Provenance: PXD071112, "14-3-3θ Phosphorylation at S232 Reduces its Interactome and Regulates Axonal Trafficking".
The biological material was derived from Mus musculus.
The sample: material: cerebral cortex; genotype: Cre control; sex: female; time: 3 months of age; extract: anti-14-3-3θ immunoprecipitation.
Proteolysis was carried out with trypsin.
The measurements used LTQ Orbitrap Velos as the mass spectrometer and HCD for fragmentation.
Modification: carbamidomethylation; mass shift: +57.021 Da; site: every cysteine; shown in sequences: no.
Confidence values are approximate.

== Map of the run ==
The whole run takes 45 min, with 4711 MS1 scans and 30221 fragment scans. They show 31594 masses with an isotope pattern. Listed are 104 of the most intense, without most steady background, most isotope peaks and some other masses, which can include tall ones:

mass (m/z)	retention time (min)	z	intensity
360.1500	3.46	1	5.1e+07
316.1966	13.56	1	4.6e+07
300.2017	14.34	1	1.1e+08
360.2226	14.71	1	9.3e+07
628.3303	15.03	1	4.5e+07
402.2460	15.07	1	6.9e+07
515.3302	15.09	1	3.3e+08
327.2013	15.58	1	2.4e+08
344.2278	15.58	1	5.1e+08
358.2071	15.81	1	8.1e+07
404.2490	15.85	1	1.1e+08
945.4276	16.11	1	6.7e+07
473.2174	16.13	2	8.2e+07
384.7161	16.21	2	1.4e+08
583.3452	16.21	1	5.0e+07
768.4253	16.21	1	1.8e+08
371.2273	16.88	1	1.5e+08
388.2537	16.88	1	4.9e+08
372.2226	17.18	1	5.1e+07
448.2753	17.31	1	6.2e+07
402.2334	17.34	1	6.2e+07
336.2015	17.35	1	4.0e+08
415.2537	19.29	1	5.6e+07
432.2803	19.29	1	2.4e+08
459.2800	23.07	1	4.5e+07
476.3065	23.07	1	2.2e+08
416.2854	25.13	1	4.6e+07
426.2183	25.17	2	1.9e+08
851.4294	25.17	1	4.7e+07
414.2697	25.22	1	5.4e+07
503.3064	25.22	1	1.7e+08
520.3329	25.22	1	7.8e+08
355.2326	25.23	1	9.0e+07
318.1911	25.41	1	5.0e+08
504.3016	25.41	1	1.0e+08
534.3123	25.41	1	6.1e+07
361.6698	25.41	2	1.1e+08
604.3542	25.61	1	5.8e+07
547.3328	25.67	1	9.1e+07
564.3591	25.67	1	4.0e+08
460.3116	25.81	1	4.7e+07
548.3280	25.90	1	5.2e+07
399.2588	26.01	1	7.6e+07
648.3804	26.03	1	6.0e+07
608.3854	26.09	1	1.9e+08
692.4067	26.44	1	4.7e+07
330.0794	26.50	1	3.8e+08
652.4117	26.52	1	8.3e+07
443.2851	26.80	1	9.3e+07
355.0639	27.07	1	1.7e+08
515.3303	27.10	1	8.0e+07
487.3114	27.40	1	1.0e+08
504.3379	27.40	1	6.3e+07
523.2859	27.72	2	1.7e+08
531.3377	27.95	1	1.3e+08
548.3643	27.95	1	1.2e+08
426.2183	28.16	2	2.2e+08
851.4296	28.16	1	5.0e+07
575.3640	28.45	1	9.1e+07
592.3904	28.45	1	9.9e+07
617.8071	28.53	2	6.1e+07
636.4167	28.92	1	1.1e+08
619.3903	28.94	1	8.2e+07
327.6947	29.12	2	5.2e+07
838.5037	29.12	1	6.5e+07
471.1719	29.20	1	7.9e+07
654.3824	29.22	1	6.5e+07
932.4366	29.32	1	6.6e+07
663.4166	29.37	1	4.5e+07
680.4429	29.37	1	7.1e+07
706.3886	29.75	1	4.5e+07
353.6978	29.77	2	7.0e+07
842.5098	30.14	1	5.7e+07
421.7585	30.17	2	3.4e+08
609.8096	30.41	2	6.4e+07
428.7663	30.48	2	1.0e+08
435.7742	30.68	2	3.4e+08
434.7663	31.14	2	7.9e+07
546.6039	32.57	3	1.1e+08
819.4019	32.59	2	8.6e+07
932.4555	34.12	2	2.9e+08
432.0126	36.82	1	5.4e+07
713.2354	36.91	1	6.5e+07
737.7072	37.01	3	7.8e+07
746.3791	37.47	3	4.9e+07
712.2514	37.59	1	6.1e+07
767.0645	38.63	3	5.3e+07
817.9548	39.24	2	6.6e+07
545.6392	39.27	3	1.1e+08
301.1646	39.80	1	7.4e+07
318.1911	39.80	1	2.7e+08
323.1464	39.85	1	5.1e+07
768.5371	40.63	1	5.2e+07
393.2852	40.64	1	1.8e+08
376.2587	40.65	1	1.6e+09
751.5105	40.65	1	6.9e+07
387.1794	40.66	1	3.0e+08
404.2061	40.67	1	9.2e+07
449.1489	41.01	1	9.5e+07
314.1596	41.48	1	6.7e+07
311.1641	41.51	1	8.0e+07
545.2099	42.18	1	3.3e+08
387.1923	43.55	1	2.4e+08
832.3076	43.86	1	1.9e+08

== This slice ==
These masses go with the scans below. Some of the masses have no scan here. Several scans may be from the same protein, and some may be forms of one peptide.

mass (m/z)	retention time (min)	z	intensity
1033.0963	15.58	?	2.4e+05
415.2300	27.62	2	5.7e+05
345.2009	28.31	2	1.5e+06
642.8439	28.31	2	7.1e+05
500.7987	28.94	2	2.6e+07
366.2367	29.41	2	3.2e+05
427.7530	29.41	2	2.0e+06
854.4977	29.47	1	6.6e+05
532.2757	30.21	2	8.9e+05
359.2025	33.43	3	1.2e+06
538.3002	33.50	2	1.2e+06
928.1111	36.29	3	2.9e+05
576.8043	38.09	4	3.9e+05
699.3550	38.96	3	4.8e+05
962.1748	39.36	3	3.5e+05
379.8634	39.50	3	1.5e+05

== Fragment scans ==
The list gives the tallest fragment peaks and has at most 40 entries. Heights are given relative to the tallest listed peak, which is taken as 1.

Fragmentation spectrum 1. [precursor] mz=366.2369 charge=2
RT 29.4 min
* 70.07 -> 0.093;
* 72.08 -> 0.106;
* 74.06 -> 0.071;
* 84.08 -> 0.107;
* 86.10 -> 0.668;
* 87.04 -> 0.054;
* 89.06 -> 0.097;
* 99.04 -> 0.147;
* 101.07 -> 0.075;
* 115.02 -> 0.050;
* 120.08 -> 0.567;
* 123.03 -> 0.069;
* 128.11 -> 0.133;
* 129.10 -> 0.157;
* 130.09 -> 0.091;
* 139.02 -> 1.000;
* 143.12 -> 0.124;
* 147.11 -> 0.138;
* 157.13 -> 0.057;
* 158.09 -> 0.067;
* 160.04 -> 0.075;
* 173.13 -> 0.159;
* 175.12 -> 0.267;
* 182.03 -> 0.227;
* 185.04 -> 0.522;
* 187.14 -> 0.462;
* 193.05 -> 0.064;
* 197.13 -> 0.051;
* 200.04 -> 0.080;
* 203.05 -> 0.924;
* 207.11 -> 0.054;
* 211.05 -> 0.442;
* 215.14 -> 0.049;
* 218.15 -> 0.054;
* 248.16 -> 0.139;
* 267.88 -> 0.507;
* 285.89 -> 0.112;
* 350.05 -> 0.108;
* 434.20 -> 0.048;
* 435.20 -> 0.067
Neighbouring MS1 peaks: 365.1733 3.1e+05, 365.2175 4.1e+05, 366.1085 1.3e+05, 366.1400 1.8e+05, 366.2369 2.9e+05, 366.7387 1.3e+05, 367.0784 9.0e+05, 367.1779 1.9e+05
Hits: none found

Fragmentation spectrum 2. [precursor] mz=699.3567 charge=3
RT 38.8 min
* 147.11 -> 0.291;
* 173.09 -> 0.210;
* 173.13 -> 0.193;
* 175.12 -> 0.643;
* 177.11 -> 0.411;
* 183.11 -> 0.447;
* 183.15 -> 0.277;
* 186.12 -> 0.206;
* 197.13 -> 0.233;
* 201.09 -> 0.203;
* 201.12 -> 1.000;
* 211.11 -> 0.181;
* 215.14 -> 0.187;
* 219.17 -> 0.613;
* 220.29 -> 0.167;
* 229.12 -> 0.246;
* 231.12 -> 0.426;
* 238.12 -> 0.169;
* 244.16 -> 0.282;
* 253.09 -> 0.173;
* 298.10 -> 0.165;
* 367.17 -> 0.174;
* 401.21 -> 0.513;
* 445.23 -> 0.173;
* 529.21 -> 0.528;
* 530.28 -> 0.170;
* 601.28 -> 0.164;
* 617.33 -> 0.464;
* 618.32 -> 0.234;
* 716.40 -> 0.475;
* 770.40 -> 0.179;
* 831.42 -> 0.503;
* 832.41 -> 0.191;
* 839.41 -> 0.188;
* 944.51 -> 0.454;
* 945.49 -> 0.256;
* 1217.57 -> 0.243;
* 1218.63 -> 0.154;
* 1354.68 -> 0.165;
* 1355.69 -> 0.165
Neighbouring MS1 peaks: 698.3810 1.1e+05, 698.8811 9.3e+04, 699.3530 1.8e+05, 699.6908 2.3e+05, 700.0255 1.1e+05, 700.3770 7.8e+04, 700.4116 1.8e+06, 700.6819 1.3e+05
Hits:
  EVAEQGKHCILDVSANAVR | 90%
From: Disks large homolog 4 (Dlg4, Q62108)
Peak labels: 201.12 -> a2, 175.12 -> y1, 831.42 -> y8, 716.40 -> y7, 617.33 -> y6, 944.51 -> y9, 229.12 -> b2, 211.11 -> b2-H2O, 770.40 -> y14^2+, 1354.68 -> y12, 1355.69 -> y12 isotope

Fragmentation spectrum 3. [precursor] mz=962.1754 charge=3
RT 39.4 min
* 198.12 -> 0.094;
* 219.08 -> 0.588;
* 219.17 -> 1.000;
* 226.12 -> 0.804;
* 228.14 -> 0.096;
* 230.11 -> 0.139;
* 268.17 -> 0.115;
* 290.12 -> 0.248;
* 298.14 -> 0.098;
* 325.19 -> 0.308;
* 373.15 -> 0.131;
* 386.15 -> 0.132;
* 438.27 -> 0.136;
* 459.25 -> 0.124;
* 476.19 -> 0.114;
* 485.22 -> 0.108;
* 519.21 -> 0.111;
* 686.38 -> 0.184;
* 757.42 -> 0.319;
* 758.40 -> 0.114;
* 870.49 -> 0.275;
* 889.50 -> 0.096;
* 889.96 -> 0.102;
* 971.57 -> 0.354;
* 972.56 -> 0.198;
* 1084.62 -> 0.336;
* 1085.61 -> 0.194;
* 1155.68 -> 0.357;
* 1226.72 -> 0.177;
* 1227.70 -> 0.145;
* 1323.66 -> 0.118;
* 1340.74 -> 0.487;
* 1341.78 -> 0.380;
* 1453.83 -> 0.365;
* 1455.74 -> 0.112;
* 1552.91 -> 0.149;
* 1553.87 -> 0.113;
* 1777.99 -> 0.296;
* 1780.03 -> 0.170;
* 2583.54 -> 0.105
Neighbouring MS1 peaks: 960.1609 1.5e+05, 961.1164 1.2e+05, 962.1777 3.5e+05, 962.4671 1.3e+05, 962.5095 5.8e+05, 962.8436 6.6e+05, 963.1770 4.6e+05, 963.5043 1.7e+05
Hits:
  M[Oxidation]AATQIDSLCPQVINAALTLAARPQSK | 99%
From: Catenin alpha-2 (Ctnna2, Q61301)
Peak labels: 226.12 -> b3-CH4SO, 219.08 -> b2, 1340.74 -> y13, 1453.83 -> y14, 1155.68 -> y11, 971.57 -> y9, 1084.62 -> y10, 757.42 -> y7, 325.19 -> int PQV, 1777.99 -> y17, 290.12 -> b3, 686.38 -> y6, 1226.72 -> y12, 1552.91 -> y15, 373.15 -> b4-H2O, 459.25 -> y4, 519.21 -> b5, 485.22 -> int CPQV, 889.50 -> y17^2+

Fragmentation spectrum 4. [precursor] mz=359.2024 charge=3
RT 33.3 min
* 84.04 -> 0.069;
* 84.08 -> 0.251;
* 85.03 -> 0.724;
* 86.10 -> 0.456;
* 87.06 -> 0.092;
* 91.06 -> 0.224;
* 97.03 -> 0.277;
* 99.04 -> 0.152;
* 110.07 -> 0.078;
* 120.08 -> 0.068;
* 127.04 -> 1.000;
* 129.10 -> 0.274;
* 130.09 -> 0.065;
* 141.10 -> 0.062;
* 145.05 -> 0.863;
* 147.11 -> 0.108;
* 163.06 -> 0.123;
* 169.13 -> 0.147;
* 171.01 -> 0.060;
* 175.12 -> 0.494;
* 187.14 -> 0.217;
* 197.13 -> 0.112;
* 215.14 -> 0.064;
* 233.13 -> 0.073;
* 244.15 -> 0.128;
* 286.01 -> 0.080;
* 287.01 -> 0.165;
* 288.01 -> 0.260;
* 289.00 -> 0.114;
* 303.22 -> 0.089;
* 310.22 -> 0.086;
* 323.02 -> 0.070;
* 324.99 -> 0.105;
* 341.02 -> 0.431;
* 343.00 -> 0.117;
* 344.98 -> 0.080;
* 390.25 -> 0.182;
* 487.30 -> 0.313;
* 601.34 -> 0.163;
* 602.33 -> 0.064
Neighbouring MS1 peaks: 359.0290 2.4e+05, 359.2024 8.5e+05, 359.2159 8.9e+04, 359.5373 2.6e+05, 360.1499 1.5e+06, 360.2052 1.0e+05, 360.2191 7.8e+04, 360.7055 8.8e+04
Hits:
  M[Oxidation]LTINPSKR | 99%
From: Calcium/calmodulin-dependent protein kinase type II subunit alpha (Camk2a, P11798)
Peak labels: 175.12 -> y1, 86.10 -> Imm-L/I, 487.30 -> y4, 84.08 -> Imm-K-NH3, 390.25 -> y3, 601.34 -> y5, 244.15 -> y4^2+, 197.13 -> b2-CH4SO, 87.06 -> Imm-N, 303.22 -> y2

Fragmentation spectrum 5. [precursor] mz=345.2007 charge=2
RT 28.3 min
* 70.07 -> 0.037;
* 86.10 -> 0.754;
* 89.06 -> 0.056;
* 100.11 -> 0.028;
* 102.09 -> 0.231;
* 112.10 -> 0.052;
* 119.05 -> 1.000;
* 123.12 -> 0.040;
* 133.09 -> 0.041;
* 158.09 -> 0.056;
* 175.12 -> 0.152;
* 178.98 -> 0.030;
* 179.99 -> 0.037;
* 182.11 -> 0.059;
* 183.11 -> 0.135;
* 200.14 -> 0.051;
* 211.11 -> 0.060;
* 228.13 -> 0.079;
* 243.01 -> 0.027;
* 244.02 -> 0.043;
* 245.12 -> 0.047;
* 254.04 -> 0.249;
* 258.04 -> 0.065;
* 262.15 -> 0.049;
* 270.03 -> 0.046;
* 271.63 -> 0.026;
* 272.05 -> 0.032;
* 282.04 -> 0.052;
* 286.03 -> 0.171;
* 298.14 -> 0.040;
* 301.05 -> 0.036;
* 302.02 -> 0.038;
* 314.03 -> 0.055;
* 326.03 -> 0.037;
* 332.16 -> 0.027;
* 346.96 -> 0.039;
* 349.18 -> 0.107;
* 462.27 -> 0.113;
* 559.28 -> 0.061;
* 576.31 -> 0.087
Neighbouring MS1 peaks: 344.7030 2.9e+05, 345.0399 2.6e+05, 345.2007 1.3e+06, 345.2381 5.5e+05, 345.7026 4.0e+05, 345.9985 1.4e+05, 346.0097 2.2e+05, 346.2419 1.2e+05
Hits:
  IGGISSR | 50%
  LGGLSSR | 50%
From: Protein piccolo (Pclo, Q9QYX7)
Peak labels (top candidate): 86.10 -> Imm-L/I, 175.12 -> y1, 462.27 -> y4, 349.18 -> y3, 576.31 -> y6, 228.13 -> b3, 559.28 -> y6-NH3, 158.09 -> y1-NH3, 200.14 -> a3, 262.15 -> y2, 245.12 -> y2-NH3, 332.16 -> y3-NH3

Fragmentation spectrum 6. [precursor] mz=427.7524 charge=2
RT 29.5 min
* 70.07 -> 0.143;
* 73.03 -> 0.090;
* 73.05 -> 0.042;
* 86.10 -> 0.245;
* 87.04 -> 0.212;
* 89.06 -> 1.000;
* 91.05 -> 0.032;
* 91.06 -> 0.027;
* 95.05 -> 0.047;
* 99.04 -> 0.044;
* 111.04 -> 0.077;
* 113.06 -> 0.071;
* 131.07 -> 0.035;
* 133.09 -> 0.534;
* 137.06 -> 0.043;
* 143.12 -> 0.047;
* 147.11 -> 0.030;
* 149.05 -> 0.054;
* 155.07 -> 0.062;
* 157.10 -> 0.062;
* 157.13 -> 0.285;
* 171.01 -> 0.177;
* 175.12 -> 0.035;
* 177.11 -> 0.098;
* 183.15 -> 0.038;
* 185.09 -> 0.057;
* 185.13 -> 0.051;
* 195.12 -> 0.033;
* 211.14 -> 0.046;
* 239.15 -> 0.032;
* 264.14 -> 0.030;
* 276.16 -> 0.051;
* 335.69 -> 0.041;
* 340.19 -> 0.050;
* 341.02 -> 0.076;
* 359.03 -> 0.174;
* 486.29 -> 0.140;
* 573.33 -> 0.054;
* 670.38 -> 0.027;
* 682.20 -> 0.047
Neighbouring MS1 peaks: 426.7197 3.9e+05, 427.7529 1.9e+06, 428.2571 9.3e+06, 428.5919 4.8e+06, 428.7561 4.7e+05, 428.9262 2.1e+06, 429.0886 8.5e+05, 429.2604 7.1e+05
Hits:
  ALPSPIEK | 99%
From: Igh protein (Igh, Q58E56)
Peak labels: 157.13 -> a2, 86.10 -> Imm-L/I, 70.07 -> Imm-P, 486.29 -> y4, 573.33 -> y5, 276.16 -> y2, 185.13 -> b2, 340.19 -> int PIE, 335.69 -> y6^2+, 147.11 -> y1, 670.38 -> y6

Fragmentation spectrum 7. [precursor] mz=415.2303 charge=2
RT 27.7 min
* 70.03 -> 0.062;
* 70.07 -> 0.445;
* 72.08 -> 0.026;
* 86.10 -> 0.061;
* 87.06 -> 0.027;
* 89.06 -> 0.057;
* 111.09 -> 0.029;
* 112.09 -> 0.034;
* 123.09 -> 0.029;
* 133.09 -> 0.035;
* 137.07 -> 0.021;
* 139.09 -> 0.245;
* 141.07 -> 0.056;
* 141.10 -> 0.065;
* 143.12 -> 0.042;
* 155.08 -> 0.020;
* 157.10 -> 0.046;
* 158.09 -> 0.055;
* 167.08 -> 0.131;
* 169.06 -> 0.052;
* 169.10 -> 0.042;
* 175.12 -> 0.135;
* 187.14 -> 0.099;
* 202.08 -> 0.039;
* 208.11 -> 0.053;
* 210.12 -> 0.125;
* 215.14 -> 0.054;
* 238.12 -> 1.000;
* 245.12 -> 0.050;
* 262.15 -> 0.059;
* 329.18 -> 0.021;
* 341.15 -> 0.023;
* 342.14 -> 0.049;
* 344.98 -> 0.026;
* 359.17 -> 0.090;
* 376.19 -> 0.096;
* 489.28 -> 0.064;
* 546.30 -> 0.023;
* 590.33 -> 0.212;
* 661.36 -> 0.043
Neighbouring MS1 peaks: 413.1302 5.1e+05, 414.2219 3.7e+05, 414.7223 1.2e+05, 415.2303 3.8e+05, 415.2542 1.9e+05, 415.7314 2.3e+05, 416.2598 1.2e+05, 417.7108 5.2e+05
Hits:
  APAASGLSR | 75%
  PAAATATAR | 25%
From: ATP synthase peripheral stalk subunit OSCP, mitochondrial (Atp5po, Q9DB20), if the peptide is right
Peak labels (top candidate): 70.07 -> Imm-P, 590.33 -> y6, 175.12 -> y1, 141.10 -> a2, 86.10 -> Imm-L/I, 262.15 -> y2, 158.09 -> y1-NH3, 245.12 -> y2-NH3, 661.36 -> y7, 169.10 -> b2, 112.09 -> Imm-R-NH3, 329.18 -> int ASGL

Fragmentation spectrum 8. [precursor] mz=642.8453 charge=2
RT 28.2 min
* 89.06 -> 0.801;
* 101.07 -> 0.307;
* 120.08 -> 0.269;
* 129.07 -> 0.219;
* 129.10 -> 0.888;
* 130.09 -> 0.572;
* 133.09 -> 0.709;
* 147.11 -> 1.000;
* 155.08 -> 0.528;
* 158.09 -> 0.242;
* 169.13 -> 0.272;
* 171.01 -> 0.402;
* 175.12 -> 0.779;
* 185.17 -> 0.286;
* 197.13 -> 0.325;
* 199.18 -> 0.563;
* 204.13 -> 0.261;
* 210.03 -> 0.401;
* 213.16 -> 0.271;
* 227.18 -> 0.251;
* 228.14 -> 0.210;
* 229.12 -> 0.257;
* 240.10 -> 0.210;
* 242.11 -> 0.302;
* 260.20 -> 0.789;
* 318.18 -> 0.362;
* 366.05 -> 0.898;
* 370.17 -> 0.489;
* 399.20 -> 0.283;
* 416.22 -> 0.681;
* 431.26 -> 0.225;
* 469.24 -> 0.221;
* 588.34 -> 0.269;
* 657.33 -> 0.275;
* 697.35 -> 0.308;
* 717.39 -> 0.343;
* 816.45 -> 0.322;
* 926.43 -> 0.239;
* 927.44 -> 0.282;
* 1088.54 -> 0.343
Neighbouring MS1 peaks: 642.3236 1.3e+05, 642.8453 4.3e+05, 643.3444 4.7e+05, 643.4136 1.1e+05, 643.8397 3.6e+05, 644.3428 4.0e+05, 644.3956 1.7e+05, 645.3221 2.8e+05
Hits:
  VPGSQVEVNDIK | 99%
From: SLIT-ROBO Rho GTPase-activating protein 3 (Srgap3, Q812A2)
Peak labels: 147.11 -> y1, 129.10 -> y1-H2O, 260.20 -> y2, 130.09 -> y1-NH3, 370.17 -> int PGSQ, 1088.54 -> y10, 717.39 -> y6, 197.13 -> b2, 816.45 -> y7, 697.35 -> b7, 101.07 -> Imm-Q, 242.11 -> int PGS, 169.13 -> a2, 588.34 -> y5, 469.24 -> b5

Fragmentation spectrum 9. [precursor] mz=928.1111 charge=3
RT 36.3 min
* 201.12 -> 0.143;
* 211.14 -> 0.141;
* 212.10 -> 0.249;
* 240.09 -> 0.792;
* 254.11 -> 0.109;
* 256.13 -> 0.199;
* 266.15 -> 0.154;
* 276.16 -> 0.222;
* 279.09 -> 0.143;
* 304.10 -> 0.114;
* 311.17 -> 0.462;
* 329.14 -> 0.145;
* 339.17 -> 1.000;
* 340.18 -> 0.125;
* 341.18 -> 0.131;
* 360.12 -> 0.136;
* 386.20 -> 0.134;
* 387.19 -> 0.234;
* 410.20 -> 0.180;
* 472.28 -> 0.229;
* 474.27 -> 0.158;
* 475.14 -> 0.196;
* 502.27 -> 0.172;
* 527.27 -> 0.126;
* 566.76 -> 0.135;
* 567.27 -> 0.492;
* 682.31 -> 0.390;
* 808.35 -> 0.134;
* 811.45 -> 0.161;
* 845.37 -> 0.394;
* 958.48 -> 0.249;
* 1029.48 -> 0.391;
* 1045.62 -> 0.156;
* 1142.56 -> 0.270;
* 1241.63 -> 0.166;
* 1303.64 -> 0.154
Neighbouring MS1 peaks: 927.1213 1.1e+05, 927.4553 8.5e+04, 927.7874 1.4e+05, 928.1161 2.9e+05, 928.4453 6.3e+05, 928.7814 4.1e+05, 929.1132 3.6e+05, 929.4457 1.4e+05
Hits:
  [Gln->pyro-Glu]-QQVAPM[Oxidation]DDETGKELVLALYDYQEK | 90%
From: Spectrin alpha chain, non-erythrocytic 1 (Sptan1, P16546)
Peak labels: 339.17 -> b3, 240.09 -> b2, 567.27 -> y4, 311.17 -> a3, 845.37 -> y6, 1029.48 -> y8, 682.31 -> y5, 1142.56 -> y9, 212.10 -> a2, 387.19 -> y3-NH3, 276.16 -> y2, 410.20 -> b4, 1241.63 -> y10, 386.20 -> y3-H2O

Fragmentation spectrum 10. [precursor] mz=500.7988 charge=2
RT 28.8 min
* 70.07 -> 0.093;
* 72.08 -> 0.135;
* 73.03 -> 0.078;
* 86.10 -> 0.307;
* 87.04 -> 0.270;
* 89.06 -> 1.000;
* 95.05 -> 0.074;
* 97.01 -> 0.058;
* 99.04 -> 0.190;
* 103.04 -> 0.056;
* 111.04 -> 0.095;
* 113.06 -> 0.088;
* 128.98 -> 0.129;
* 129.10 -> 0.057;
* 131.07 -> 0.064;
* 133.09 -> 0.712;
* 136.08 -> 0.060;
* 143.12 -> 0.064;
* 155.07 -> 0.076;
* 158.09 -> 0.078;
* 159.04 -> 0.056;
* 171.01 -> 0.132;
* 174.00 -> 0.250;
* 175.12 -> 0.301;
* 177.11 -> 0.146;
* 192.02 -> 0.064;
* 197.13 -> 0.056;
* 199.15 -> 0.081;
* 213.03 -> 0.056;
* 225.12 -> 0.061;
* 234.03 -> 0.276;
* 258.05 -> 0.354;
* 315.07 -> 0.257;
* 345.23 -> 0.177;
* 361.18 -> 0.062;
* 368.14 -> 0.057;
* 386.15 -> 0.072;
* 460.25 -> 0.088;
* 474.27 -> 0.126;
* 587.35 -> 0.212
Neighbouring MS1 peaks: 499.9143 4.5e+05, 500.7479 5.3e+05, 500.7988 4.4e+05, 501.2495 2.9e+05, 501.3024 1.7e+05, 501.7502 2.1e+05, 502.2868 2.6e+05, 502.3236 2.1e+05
Hits:
  KERIEGLR | 99%
From: Apelin receptor (Aplnr, Q9WV08)
Peak labels: 86.10 -> Imm-L/I, 175.12 -> y1, 587.35 -> y5, 345.23 -> y3, 474.27 -> y4, 158.09 -> y1-NH3

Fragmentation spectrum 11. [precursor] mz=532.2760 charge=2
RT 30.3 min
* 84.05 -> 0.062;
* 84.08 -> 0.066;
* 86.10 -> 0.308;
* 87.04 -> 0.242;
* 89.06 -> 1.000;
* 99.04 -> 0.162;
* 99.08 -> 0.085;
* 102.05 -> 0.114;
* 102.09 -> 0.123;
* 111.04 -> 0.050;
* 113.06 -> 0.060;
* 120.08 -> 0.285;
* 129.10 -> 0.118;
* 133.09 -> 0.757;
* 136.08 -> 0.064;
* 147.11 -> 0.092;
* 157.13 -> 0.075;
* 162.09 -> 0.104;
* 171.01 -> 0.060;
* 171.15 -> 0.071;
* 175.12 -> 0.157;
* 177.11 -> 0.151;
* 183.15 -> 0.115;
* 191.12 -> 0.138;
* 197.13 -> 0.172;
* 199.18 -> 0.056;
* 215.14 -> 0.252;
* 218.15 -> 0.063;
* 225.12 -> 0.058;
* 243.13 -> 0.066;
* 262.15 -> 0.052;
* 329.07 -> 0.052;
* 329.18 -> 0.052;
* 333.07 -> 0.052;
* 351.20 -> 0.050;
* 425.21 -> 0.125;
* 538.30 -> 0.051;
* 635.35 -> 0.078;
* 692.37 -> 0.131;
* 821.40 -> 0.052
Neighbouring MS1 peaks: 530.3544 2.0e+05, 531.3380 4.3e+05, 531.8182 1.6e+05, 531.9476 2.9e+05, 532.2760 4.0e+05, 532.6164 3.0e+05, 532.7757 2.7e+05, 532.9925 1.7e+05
Hits:
  ELEGPIYSR | 99%
From: SLIT-ROBO Rho GTPase-activating protein 2 (Srgap2, Q91Z67)
Peak labels: 86.10 -> Imm-L/I, 215.14 -> a2, 175.12 -> y1, 692.37 -> y6, 425.21 -> y3, 102.05 -> a1, 635.35 -> y5, 243.13 -> b2, 136.08 -> Imm-Y, 84.05 -> Imm-E-H2O, 225.12 -> b2-H2O, 262.15 -> y2, 821.40 -> y7, 538.30 -> y4

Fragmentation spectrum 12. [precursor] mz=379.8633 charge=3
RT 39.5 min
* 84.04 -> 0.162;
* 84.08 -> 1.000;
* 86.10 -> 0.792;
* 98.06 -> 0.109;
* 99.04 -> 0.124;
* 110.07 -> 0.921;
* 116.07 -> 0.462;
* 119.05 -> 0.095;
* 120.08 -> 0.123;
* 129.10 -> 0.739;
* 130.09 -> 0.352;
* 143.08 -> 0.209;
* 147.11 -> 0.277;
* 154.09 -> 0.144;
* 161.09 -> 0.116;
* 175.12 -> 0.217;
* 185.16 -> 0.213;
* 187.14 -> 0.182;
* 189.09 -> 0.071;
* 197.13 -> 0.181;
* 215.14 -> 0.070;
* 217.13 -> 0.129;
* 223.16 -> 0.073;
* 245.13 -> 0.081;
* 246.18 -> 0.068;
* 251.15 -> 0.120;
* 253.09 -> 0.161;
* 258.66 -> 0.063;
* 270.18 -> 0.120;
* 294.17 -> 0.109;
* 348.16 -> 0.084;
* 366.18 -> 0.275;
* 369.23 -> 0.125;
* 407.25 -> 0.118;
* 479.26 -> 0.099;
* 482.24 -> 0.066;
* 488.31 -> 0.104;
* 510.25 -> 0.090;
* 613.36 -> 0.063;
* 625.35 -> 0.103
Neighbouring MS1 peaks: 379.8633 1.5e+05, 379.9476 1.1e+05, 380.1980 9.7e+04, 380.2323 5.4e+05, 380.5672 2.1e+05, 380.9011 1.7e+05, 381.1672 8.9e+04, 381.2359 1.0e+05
Hits:
  RHIHGESSSK | 90%
From: Regulating synaptic membrane exocytosis protein 1 (Rims1, Q99NE5)
Peak labels: 84.08 -> Imm-K-NH3, 110.07 -> Imm-H, 86.10 -> Imm-L/I, 129.10 -> y1-H2O, 130.09 -> y1-NH3, 147.11 -> y1, 84.04 -> Imm-E-H2O, 407.25 -> b3, 161.09 -> y3^2+, 294.17 -> b2, 482.24 -> y9-H2O^2+

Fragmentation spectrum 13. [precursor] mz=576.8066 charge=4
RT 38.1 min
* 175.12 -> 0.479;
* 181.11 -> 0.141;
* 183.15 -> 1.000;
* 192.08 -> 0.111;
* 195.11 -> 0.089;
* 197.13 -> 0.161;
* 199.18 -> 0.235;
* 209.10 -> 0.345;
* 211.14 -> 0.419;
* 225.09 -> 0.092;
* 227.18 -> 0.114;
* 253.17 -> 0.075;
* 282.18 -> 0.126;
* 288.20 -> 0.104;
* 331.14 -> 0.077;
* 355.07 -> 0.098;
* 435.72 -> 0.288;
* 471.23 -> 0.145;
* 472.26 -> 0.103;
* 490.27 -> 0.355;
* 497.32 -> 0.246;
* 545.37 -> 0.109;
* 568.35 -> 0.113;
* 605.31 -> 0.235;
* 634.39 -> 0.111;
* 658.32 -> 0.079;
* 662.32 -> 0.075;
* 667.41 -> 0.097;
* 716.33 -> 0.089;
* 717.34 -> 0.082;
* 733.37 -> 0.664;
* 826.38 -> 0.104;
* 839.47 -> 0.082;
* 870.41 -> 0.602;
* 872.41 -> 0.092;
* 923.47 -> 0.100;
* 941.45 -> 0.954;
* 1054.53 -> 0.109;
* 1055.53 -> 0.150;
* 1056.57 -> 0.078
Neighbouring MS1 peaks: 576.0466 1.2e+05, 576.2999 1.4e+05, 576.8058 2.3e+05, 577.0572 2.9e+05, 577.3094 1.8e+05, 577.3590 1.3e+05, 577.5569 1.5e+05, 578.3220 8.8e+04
Hits:
  IIAPPERDM[Oxidation]LPSEGDVAPPKR | 90%
From: Capping protein inhibiting regulator of actin like (Cracdl, E9Q3M9)
Peak labels: 733.37 -> b13^2+, 175.12 -> y1, 497.32 -> y4, 199.18 -> a2, 1055.53 -> y10, 282.18 -> int IAP, 227.18 -> b2, 568.35 -> y5, 667.41 -> y6, 839.47 -> y8

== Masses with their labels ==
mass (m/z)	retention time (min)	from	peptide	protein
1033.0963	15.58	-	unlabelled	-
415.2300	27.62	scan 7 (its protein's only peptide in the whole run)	APAASGLSR (uncertain)	Atp5po, if the peptide is right (rests on one peptide)
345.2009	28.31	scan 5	IGGISSR (I or L uncertain)	Pclo
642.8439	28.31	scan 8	VPGSQVEVNDIK	Srgap3
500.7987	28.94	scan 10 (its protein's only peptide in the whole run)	KERIEGLR	Aplnr (rests on one peptide)
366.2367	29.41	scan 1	unlabelled	-
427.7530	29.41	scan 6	ALPSPIEK	Igh
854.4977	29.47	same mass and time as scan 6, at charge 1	ALPSPIEK	Igh
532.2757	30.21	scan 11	ELEGPIYSR	Srgap2
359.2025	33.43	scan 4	M[Oxidation]LTINPSKR	Camk2a
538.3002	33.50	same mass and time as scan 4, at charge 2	M[Oxidation]LTINPSKR	Camk2a
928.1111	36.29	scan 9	[Gln->pyro-Glu]-QQVAPM[Oxidation]DDETGKELVLALYDYQEK	Sptan1
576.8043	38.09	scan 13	IIAPPERDM[Oxidation]LPSEGDVAPPKR	Cracdl
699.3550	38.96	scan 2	EVAEQGKHCILDVSANAVR	Dlg4
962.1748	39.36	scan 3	M[Oxidation]AATQIDSLCPQVINAALTLAARPQSK	Ctnna2
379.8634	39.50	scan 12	RHIHGESSSK	Rims1